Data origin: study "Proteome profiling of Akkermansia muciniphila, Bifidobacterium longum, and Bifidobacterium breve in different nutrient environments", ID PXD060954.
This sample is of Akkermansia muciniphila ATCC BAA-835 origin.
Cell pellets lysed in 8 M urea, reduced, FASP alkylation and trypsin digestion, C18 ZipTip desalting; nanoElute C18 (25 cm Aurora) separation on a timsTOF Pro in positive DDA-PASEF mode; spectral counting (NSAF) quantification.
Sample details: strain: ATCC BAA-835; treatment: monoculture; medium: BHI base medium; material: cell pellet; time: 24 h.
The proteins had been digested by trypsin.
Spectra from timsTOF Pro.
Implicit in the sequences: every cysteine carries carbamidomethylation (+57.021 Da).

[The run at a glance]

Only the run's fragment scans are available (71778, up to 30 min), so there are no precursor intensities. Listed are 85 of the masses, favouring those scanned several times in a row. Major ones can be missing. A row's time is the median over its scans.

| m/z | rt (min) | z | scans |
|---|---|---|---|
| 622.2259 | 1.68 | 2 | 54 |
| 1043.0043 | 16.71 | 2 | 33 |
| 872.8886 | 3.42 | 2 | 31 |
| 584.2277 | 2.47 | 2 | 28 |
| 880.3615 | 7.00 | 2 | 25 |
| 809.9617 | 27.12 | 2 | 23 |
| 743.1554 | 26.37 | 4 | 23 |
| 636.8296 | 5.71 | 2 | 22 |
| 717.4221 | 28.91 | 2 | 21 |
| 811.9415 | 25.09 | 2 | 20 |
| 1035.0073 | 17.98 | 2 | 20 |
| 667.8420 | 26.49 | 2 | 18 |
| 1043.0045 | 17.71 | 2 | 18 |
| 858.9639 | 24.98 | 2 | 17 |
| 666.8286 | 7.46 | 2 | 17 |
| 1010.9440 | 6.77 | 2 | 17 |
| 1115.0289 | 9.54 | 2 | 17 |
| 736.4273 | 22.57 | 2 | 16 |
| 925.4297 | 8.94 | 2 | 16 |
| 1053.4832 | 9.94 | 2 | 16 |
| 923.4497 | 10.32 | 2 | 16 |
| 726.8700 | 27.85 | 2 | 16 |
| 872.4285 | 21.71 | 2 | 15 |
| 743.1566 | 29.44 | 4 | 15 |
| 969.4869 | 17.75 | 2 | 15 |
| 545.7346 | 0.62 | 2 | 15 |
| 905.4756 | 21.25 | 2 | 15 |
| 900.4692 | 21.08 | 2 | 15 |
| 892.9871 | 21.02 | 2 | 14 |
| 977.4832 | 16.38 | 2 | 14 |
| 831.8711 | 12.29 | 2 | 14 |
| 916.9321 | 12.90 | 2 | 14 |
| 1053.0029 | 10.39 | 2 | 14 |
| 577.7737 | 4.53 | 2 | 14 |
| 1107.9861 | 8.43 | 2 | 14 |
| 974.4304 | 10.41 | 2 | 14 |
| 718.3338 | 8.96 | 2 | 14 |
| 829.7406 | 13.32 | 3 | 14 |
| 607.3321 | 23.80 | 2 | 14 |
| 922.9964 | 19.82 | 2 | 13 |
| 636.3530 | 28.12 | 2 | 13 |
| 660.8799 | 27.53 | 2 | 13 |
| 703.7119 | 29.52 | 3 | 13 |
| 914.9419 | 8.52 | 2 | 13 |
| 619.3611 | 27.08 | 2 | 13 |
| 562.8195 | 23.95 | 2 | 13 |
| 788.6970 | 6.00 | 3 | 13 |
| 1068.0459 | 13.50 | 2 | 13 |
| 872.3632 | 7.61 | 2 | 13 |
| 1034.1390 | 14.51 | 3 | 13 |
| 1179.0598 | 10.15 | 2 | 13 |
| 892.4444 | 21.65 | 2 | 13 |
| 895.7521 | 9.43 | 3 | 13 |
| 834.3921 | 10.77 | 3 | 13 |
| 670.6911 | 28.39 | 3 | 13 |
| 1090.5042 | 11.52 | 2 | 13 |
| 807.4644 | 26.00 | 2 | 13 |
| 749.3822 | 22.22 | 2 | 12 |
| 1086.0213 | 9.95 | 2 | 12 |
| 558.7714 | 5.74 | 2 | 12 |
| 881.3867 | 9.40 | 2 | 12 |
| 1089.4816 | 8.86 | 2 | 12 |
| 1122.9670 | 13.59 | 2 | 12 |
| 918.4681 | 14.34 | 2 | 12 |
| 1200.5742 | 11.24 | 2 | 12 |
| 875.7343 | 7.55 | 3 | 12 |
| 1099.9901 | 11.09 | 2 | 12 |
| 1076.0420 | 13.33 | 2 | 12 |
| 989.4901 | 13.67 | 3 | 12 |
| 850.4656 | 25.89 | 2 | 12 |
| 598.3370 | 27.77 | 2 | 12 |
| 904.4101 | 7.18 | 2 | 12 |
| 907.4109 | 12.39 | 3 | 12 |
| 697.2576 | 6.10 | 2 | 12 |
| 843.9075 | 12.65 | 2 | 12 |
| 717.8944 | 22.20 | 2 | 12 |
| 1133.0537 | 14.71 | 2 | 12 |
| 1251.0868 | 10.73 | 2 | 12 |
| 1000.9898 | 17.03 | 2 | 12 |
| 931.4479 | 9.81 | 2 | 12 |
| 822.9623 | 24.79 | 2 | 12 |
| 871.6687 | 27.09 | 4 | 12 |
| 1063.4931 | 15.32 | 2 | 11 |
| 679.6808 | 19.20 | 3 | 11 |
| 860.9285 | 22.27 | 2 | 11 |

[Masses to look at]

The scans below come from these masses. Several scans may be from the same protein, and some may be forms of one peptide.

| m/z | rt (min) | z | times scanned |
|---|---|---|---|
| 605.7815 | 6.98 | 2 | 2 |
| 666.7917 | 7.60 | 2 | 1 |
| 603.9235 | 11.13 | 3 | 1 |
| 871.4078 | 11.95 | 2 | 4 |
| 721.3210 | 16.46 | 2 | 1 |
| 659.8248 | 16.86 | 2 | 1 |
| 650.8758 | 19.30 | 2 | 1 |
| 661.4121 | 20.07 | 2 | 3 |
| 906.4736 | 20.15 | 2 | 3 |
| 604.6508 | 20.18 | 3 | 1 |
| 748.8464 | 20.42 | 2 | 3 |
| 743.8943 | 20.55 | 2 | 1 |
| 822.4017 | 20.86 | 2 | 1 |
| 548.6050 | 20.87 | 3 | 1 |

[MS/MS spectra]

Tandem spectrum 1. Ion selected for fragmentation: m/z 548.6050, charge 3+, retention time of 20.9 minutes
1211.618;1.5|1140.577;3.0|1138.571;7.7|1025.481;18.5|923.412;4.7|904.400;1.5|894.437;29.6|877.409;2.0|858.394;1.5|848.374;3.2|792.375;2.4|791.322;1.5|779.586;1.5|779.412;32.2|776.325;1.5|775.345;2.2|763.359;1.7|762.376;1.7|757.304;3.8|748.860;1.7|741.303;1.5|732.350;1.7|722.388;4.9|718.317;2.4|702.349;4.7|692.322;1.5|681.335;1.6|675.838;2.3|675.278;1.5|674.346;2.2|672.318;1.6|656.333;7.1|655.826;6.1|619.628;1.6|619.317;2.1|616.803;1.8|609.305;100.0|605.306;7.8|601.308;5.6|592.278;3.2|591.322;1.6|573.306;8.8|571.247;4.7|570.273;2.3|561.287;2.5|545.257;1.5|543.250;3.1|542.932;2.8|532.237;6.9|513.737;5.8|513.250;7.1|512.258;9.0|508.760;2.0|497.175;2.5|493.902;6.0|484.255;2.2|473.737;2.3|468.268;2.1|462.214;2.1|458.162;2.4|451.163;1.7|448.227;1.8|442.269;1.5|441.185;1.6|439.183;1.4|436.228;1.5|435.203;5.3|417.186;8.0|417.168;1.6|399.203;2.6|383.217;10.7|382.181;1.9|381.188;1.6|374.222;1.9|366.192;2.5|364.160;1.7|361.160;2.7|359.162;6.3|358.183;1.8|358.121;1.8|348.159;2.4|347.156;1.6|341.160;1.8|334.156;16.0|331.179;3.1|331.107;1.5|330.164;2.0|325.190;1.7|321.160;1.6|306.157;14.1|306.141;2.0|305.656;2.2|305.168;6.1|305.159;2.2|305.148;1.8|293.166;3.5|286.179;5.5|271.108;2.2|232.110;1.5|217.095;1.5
Proposed peptides:
- FWTALMDGLPEHAR: 99%
Source protein: Carbamoyltransferase (Amuc_1399, B2UKV0)
Peak assignments:
305.16 y5++
306.16 a2+
334.16 b2+
364.16 PEH internal
366.19 y3-NH3+
383.22 y3+
417.19 b3-H2O+
435.20 b3+
512.26 y4+
513.25 y9++
542.93 prec-NH3+++
592.28 y5-NH3+
601.31 b5-H2O+
605.31 y11++
609.31 y5+
619.32 b5+
655.83 y12++
656.33 y12++ iso1
722.39 y6+
732.35 b6-H2O+
748.86 y13++
762.38 y7-NH3+
779.41 y7+
877.41 y8-NH3+
894.44 y8+
904.40 b8-H2O+
1025.48 y9+
1138.57 y10+

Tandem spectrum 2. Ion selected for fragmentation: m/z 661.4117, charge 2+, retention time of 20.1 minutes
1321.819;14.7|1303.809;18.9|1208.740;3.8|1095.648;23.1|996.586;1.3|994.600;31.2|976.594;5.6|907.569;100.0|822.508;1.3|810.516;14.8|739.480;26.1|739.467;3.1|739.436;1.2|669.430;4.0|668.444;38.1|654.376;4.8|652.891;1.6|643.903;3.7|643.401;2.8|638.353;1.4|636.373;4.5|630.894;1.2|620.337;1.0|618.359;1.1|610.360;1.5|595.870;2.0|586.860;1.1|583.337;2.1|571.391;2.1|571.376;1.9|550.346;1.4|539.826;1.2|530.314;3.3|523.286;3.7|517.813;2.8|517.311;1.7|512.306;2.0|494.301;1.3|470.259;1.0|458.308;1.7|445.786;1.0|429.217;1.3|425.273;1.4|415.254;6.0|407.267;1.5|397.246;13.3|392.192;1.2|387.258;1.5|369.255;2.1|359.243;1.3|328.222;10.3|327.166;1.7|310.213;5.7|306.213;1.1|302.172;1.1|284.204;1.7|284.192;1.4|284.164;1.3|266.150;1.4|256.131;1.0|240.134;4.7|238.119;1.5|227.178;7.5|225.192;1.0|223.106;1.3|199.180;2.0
Proposed peptides:
- LLTSPAAPIVLAR: 99%
Source protein: Carbamoyltransferase (Amuc_1399, B2UKV0)
Peak assignments:
199.18 a2+
227.18 b2+
240.13 PAA internal
302.17 LTS internal
310.21 b3-H2O+
327.17 SPAA internal
328.22 b3+
387.26 a4+
397.25 b4-H2O+
415.25 b4+
458.31 y4+
494.30 b5-H2O+
512.31 b5+
571.39 y5+
583.34 b6+
595.87 y12-H2O++
636.37 b7-H2O+
654.38 b7+
668.44 y6+
739.48 y7+
810.52 y8+
907.57 y9+
976.59 y10-H2O+
994.60 y10+
1095.65 y11+
1208.74 y12+
1321.82 prec+

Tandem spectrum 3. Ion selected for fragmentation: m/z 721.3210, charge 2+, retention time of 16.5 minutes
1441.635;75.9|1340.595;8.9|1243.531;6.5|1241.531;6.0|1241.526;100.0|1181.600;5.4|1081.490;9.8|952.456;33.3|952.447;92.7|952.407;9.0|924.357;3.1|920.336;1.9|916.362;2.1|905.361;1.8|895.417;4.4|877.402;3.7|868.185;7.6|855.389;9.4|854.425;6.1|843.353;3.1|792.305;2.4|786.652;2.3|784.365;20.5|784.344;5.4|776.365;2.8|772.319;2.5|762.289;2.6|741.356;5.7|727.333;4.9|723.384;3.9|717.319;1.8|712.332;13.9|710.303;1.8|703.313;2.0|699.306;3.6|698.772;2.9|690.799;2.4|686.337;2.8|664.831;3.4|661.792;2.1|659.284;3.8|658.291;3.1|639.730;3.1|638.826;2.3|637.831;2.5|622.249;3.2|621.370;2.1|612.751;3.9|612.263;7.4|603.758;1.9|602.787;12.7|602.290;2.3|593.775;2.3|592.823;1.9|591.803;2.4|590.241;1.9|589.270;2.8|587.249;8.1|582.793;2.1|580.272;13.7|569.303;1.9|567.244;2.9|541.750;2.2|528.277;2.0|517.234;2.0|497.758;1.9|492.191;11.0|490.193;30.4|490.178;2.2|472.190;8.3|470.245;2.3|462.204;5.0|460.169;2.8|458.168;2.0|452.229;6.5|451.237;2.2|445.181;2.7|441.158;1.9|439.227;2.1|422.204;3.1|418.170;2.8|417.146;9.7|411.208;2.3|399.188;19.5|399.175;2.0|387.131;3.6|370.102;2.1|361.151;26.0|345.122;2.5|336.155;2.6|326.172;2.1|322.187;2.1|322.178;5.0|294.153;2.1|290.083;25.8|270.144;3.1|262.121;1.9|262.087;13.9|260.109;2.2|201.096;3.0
Proposed peptides:
- TVCEPAGFEEFR: 99%
Source protein: Carbamoyltransferase (Amuc_1399, B2UKV0)
Peak assignments:
322.19 y2+
361.15 b3+
387.13 CEP internal
451.24 y3+
458.17 CEPA internal
462.20 a4+
472.19 b4-H2O+
490.19 b4+
580.27 y4+
587.25 b5+
612.26 y10-H2O++
612.75 y10-NH3++
658.29 b6+
661.79 y11-H2O++
710.30 y5-NH3+
712.33 prec-H2O++
727.33 y5+
784.37 y6+
855.39 y7+
952.46 y8+
1081.49 y9+
1241.53 y10+
1340.60 y11+
1441.64 prec+

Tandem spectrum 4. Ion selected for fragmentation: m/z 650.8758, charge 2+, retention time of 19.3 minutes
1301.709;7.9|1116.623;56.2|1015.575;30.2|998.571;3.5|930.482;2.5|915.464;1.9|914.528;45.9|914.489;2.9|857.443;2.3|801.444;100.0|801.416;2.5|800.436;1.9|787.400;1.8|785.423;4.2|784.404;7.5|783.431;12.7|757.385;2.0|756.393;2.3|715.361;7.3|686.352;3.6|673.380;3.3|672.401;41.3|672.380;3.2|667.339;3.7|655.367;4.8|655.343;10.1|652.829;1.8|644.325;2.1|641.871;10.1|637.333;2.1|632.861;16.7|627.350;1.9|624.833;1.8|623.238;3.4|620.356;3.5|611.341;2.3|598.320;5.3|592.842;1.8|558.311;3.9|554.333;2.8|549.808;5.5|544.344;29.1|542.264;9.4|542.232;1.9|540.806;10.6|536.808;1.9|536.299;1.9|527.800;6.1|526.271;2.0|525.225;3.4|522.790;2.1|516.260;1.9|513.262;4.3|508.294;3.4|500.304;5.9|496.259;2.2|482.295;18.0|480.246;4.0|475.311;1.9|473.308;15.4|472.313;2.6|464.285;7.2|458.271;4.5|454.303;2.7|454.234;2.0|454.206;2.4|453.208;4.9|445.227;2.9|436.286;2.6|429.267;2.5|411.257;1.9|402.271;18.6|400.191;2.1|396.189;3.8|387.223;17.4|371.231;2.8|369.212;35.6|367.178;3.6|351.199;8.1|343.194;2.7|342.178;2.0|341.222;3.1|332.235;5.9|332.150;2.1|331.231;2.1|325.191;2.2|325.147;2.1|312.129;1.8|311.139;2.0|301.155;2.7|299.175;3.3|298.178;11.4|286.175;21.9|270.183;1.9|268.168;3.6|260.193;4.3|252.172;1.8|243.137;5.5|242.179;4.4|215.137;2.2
Proposed peptides:
- AITTIEQAAAALK: 99%
Source protein: Carbamoyltransferase (Amuc_1399, B2UKV0)
Peak assignments:
215.14 IT internal
260.19 y2+
268.17 b3-H2O+
286.18 b3+
331.23 y3+
342.18 QAAA internal
369.21 b4-H2O+
387.22 b4+
402.27 y4+
429.27 ITTI internal
445.23 TTIE internal
472.31 a5+
473.31 y5+
482.30 b5-H2O+
500.30 b5+
508.29 y10++
544.34 y6+
549.81 y11-H2O++
611.34 b6-H2O+
641.87 prec-H2O++
672.40 y7+
783.43 y8-H2O+
801.44 y8+
914.53 y9+
1015.58 y10+
1116.62 y11+

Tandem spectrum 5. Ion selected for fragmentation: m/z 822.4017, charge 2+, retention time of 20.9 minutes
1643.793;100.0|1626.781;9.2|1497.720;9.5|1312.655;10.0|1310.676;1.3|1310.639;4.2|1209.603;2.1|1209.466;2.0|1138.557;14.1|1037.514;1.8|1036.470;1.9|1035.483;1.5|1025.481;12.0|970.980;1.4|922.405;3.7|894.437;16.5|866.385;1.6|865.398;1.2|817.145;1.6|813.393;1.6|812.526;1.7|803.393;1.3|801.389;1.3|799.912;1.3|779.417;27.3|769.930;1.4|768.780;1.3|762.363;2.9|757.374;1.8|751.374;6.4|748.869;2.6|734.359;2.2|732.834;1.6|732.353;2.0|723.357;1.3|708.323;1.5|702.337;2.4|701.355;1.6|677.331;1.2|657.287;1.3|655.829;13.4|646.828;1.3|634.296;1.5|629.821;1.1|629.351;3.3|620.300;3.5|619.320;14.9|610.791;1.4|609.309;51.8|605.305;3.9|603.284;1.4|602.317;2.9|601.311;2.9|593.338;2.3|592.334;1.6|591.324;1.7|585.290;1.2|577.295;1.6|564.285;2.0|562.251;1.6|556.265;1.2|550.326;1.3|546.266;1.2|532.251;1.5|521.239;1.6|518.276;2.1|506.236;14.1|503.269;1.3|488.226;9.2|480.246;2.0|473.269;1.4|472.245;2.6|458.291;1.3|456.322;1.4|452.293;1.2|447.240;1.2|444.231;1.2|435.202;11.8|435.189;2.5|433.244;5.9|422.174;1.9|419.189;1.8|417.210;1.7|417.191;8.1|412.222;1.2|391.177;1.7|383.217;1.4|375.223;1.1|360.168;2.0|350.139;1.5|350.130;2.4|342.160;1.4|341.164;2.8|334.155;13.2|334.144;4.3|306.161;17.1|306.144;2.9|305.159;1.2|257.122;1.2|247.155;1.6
The same neutral mass as scan 1, in a different charge state and at about the same time. The peaks in common include scan 1's y5+, y7+, y8+, y9+, y10+, y11++, y12++ and y13++.
Proposed peptides:
- FWTALMDGLPEHAR: 99%
Source protein: Carbamoyltransferase (Amuc_1399, B2UKV0)
Peak assignments:
306.16 a2+
334.16 b2+
383.22 y3+
417.19 b3-H2O+
435.20 b3+
488.23 b4-H2O+
506.24 b4+
591.32 a5+
601.31 b5-H2O+
605.31 y11++
609.31 y5+
619.32 b5+
646.83 y12-H2O++
655.83 y12++
732.35 b6-H2O+
748.87 y13++
779.42 y7+
813.39 prec-H2O++
865.40 b7+
894.44 y8+
922.41 b8+
1025.48 y9+
1035.48 b9+
1138.56 y10+
1209.60 y11+
1310.64 y12+
1643.79 prec+

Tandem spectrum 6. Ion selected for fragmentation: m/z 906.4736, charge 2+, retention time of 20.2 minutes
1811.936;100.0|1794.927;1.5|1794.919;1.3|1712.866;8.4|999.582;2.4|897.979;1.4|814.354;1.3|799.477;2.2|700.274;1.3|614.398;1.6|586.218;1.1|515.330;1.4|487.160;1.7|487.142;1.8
Proposed peptides:
- VPCNDGGISLGQVAAVVR: 90%
Source protein: Carbamoyltransferase (Amuc_1399, B2UKV0)
Peak assignments:
515.33 y5+
586.22 b5+
614.40 y6+
700.27 b7+
799.48 y8+
897.98 prec-NH3++
999.58 y10+
1712.87 y17+
1811.94 prec+

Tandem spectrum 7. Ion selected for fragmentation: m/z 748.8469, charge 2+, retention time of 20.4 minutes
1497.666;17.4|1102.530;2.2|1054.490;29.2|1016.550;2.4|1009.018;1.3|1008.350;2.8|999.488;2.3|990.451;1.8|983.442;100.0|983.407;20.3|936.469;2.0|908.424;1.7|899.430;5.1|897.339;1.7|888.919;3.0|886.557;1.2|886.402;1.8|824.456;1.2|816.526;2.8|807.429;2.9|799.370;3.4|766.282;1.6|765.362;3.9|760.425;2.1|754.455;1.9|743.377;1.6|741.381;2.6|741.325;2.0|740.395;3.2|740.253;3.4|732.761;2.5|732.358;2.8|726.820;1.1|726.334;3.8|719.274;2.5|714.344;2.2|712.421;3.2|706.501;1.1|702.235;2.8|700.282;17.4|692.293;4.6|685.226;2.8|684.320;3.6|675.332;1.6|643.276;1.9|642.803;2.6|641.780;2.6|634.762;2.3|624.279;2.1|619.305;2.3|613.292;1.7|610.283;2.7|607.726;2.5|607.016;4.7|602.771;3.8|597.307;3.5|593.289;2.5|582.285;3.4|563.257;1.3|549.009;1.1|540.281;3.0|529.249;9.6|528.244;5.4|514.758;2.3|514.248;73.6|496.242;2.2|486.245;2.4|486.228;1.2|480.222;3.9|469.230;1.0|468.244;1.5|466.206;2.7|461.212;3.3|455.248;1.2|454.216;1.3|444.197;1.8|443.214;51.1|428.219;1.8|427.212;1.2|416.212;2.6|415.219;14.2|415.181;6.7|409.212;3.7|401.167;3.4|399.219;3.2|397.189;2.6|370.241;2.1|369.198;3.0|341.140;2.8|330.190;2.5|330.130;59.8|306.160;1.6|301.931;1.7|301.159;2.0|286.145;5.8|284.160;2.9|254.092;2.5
Proposed peptides:
- DVDLAPSVCMFSR: 99%
Source protein: Carbamoyltransferase (Amuc_1399, B2UKV0)
Peak assignments:
284.16 PSV internal
330.13 b3+
409.21 y3+
415.22 a4+
443.21 b4+
496.24 b5-H2O+
514.25 b5+
593.29 b6-H2O+
700.28 y5+
799.37 y6+
886.40 y7+
983.44 y8+
1054.49 y9+

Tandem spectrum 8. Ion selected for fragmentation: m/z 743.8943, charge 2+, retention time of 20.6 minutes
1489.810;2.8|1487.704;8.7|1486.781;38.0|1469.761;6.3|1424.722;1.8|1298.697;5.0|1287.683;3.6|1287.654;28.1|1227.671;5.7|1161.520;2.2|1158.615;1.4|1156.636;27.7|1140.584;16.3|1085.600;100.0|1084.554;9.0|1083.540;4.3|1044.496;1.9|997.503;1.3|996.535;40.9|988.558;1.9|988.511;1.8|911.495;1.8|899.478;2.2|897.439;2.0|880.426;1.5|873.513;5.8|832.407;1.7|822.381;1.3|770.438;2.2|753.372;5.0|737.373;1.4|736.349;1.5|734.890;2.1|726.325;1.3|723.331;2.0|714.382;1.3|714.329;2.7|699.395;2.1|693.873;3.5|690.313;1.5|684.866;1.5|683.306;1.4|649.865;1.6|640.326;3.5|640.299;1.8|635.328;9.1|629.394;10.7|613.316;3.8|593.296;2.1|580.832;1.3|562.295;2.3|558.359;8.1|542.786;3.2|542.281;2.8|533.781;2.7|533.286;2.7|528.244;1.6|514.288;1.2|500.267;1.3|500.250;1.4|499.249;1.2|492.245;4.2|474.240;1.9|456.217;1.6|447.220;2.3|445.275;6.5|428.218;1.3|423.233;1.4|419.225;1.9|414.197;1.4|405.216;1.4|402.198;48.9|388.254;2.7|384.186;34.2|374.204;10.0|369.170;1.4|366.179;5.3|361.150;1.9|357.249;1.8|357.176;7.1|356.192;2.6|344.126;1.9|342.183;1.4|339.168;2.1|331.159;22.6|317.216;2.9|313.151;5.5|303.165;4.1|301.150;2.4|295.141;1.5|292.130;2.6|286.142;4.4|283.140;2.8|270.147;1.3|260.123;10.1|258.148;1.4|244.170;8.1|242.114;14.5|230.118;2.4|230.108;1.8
Proposed peptides:
- TSAAAPDMLALGAGLK: 90%
Source protein: Carbamoyltransferase (Amuc_1399, B2UKV0)
Peak assignments:
242.11 b3-H2O+
260.12 b3+
301.15 SAAA internal
303.17 a4+
313.15 b4-H2O+
317.22 y3+
331.16 b4+
344.13 PDM internal
374.20 a5+
384.19 b5-H2O+
388.25 y4+
402.20 b5+
445.28 y5+
499.25 b6+
528.24 PDMLA internal
558.36 y6+
629.39 y7+
649.87 y14++
684.87 y15-NH3++
734.89 prec-H2O++
873.51 y9+
1085.60 y11+
1156.64 y12+
1227.67 y13+
1298.70 y14+
1486.78 prec+

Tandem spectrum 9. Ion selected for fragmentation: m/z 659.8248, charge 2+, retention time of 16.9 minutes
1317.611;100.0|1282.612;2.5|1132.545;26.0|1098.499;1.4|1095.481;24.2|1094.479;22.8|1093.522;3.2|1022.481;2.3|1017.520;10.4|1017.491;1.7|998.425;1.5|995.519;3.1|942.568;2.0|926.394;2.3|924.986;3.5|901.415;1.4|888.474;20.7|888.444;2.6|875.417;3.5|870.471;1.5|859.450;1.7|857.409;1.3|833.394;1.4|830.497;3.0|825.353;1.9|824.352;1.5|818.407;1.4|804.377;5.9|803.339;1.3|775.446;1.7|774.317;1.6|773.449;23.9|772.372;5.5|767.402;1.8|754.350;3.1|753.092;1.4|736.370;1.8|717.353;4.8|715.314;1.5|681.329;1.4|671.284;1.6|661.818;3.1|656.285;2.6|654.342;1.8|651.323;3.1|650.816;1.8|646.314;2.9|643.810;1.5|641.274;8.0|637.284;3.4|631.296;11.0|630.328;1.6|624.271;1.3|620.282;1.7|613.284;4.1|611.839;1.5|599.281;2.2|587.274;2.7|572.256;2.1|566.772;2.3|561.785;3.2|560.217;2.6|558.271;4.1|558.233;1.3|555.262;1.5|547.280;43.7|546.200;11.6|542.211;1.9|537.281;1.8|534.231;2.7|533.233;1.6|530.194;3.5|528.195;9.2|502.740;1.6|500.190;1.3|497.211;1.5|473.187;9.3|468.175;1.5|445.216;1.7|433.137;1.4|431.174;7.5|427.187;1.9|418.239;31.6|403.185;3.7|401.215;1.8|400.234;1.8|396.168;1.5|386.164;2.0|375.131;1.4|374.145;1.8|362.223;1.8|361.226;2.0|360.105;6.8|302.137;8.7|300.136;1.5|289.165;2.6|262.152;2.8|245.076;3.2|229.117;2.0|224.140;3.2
Proposed peptides:
- SVDEDLLEGVSR: 99%
Source protein: Carbamoyltransferase (Amuc_1399, B2UKV0)
Peak assignments:
229.12 DL internal
245.08 DE internal
262.15 y2+
302.14 b3+
360.11 DED internal
361.23 y3+
400.23 y4-H2O+
401.22 y4-NH3+
418.24 y4+
431.17 b4+
473.19 DEDL internal
528.20 b5-H2O+
546.20 b5+
547.28 y5+
558.27 y10-NH3++
566.77 y10++
641.27 b6-H2O+
650.82 prec-H2O++
651.32 prec-NH3++
754.35 b7-H2O+
772.37 b7+
773.45 y7+
870.47 y8-H2O+
888.47 y8+
901.42 b8+
1017.52 y9+
1132.55 y10+

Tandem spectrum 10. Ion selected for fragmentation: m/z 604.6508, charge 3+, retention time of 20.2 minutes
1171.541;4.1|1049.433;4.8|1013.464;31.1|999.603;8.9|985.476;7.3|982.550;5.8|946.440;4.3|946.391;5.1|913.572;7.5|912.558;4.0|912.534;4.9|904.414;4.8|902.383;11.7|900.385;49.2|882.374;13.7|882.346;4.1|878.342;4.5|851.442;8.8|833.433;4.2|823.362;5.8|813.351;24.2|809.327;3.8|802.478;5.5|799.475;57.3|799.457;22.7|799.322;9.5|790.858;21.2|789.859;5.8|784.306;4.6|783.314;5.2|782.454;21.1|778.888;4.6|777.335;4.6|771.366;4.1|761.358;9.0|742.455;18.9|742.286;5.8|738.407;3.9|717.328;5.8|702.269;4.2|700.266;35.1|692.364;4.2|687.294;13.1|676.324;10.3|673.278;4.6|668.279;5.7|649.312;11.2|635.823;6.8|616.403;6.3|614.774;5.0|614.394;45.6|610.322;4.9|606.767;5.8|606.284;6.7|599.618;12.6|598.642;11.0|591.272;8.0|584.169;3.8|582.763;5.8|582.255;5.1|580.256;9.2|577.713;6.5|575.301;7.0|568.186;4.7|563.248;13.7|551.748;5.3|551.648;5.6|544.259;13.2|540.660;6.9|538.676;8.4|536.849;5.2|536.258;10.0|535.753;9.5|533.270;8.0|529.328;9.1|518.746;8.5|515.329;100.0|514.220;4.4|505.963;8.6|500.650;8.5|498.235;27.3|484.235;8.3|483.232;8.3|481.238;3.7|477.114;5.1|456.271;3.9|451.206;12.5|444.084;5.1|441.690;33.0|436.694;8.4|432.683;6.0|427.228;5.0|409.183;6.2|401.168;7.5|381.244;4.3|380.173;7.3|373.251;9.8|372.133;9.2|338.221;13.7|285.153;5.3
Same neutral mass as scan 6, at another charge and at about the same time. The peaks in common include scan 6's b7+, y5+, y6+, y8+ and y10+.
Proposed peptides:
- VPCNDGGISLGQVAAVVR: 90%
Source protein: Carbamoyltransferase (Amuc_1399, B2UKV0)
Peak assignments:
285.15 GQV internal
372.13 PCN internal
373.25 y3+
515.33 y5+
598.64 prec-H2O+++
614.39 y6+
700.27 b7+
742.46 y7+
782.45 y8-NH3+
799.48 y8+
813.35 b8+
882.37 b9-H2O+
900.39 b9+
912.56 y9+
982.55 y10-NH3+
985.48 a10+
999.60 y10+
1013.46 b10+

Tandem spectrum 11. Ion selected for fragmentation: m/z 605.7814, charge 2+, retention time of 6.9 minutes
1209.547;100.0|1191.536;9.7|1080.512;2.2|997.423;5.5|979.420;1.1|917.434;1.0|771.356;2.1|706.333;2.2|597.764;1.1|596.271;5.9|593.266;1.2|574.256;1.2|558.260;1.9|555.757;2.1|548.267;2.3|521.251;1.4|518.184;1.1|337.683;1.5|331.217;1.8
Proposed peptides:
- EYQDVEDRR isolated at M+1: 85%
- none of these: 15%
Source protein: Carbamoyltransferase (Amuc_1399, B2UKV0)
Peak assignments:
331.22 y2+
337.68 y5++
518.18 b4-H2O+
558.26 y4-NH3+
596.27 prec-H2O++
917.43 y7+
1080.51 y8+
1209.55 prec+

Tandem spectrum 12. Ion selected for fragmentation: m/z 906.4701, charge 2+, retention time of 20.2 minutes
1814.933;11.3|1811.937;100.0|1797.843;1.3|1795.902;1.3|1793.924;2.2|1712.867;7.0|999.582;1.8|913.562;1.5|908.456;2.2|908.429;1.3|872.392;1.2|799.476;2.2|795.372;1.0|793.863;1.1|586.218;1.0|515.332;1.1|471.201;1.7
Same neutral mass as scan 10, in a different charge state and at about the same time. Recurring here: that scan's y5+, y8+ and y10+.
Proposed peptides:
- VPCNDGGISLGQVAAVVR: 90%
Source protein: Carbamoyltransferase (Amuc_1399, B2UKV0)
Peak assignments:
471.20 b4+
515.33 y5+
586.22 b5+
799.48 y8+
999.58 y10+
1712.87 y17+
1811.94 prec+

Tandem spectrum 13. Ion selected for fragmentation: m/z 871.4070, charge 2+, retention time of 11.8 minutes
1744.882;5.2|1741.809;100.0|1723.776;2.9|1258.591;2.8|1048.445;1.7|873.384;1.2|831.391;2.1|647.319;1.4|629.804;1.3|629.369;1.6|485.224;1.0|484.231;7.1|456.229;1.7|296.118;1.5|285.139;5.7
Proposed peptides:
- FHAQPIGCPSCGPSVK: 90%
Source protein: Carbamoyltransferase (Amuc_1399, B2UKV0)
Peak assignments:
285.14 b2+
484.23 b4+
629.80 y12++
647.32 y6+
831.39 y8+
1048.45 y10+
1258.59 y12+
1741.81 prec+

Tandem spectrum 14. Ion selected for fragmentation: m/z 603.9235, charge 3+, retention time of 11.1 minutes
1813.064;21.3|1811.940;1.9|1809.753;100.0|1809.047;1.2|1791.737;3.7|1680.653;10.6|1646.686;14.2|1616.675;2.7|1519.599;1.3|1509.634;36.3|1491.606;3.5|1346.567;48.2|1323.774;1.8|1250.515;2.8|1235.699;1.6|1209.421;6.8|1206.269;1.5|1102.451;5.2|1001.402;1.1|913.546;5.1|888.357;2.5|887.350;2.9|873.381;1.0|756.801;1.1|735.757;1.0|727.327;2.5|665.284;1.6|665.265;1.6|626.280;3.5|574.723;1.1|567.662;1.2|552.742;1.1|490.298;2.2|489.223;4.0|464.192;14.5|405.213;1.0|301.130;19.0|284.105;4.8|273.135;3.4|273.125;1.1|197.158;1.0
Proposed peptides:
- YHYPFTNCTHCGPR: 99%
Source protein: Carbamoyltransferase (Amuc_1399, B2UKV0)
Peak assignments:
273.14 a2+
301.13 b2+
464.19 b3+
489.22 y4+
626.28 y5+
727.33 y6+
887.35 y7+
888.36 y7+ iso1
1001.40 y8+
1102.45 y9+
1346.57 y11+
1509.63 y12+
1646.69 y13+
1809.75 prec+

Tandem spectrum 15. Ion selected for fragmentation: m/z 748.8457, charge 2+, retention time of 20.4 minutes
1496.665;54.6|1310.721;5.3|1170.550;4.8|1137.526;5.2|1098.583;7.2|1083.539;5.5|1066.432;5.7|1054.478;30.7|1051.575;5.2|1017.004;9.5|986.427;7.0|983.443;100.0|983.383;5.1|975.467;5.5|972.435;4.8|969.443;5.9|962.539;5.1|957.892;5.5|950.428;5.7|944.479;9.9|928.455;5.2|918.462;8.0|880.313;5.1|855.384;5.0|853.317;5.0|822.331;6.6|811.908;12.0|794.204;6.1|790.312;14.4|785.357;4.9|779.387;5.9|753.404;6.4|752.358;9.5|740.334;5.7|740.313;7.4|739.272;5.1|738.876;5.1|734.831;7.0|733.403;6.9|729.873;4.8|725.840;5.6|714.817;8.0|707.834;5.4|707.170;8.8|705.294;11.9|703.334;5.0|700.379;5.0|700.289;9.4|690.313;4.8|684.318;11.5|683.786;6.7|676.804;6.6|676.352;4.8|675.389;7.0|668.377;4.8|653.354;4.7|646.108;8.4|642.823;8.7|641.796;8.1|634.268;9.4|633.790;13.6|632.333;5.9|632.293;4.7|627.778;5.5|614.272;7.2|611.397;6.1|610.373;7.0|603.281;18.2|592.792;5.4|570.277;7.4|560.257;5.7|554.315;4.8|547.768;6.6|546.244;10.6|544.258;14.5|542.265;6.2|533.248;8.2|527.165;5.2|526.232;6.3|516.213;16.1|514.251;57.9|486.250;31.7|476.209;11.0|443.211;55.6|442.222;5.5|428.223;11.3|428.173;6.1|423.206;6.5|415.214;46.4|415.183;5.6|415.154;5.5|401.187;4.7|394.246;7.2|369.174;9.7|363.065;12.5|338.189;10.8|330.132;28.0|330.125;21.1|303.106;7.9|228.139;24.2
The same precursor as scan 7 and at about the same time. Shared peaks include scan 7's b3+, b4+, b5+, y5+, y8+ and y9+.
Proposed peptides:
- DVDLAPSVCMFSR: 90%
Source protein: Carbamoyltransferase (Amuc_1399, B2UKV0)
Peak assignments:
330.13 b3+
443.21 b4+
514.25 b5+
641.80 y11++
700.29 y5+
740.33 prec-NH3++
779.39 b8-H2O+
983.44 y8+
1054.48 y9+

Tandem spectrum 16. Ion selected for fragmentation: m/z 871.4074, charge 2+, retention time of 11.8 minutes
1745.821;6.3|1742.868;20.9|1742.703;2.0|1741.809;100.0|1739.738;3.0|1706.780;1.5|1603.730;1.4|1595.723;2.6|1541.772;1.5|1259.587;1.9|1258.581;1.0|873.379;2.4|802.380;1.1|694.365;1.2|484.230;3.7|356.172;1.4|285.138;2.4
Same precursor as scan 13 and at about the same time. Shared peaks include scan 13's b2+, b4+ and y12+.
Proposed peptides:
- FHAQPIGCPSCGPSVK: 90%
Source protein: Carbamoyltransferase (Amuc_1399, B2UKV0)
Peak assignments:
285.14 b2+
356.17 b3+
484.23 b4+
694.37 b6+
1258.58 y12+
1595.72 b15+
1741.81 prec+

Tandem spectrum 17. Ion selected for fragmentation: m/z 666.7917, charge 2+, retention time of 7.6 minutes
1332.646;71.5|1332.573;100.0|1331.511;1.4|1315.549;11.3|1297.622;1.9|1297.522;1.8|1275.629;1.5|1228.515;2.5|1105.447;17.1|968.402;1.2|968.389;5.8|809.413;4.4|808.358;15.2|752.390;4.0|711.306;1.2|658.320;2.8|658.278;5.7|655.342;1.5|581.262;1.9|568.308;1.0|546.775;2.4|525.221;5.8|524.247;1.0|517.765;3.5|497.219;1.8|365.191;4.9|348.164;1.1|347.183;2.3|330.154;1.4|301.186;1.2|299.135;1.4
Proposed peptides:
- NIHCPSSSSMGR: 90%
Source protein: Carbamoyltransferase (Amuc_1399, B2UKV0)
Peak assignments:
347.18 b3-H2O+
348.16 b3-NH3+
365.19 b3+
525.22 b4+
658.28 prec-NH3++
711.31 y7+
808.36 y8+
968.39 y9+
1105.45 y10+
1332.57 prec+

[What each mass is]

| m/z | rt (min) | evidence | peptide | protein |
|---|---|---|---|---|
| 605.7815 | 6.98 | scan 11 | EYQDVEDRR isolated at M+1 | Carbamoyltransferase (B2UKV0) |
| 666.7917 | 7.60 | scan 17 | NIHCPSSSSMGR | Carbamoyltransferase (B2UKV0) |
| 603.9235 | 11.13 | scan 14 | YHYPFTNCTHCGPR | Carbamoyltransferase (B2UKV0) |
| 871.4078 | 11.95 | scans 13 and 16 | FHAQPIGCPSCGPSVK | Carbamoyltransferase (B2UKV0) |
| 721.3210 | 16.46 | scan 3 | TVCEPAGFEEFR | Carbamoyltransferase (B2UKV0) |
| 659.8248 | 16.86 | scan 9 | SVDEDLLEGVSR | Carbamoyltransferase (B2UKV0) |
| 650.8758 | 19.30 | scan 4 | AITTIEQAAAALK | Carbamoyltransferase (B2UKV0) |
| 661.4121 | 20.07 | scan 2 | LLTSPAAPIVLAR | Carbamoyltransferase (B2UKV0) |
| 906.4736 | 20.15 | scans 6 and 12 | VPCNDGGISLGQVAAVVR | Carbamoyltransferase (B2UKV0) |
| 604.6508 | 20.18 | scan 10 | VPCNDGGISLGQVAAVVR | Carbamoyltransferase (B2UKV0) |
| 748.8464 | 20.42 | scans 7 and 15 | DVDLAPSVCMFSR | Carbamoyltransferase (B2UKV0) |
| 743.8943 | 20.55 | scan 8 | TSAAAPDMLALGAGLK | Carbamoyltransferase (B2UKV0) |
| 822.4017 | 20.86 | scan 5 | FWTALMDGLPEHAR | Carbamoyltransferase (B2UKV0) |
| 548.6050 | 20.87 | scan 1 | FWTALMDGLPEHAR | Carbamoyltransferase (B2UKV0) |

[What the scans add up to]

- Scans 1, 2, 3, 4, 5, 6, 7, 8, 9, 10, 11, 12, 13, 14, 15, 16 and 17: 12 peptides of Carbamoyltransferase (Amuc_1399, B2UKV0). These scans cover residues 2-14, 64-77, 84-95, 131-144, 172-196, 285-297, 301-313, 406-421, 609-620, 683-694 and 754-771 of its 775 residues.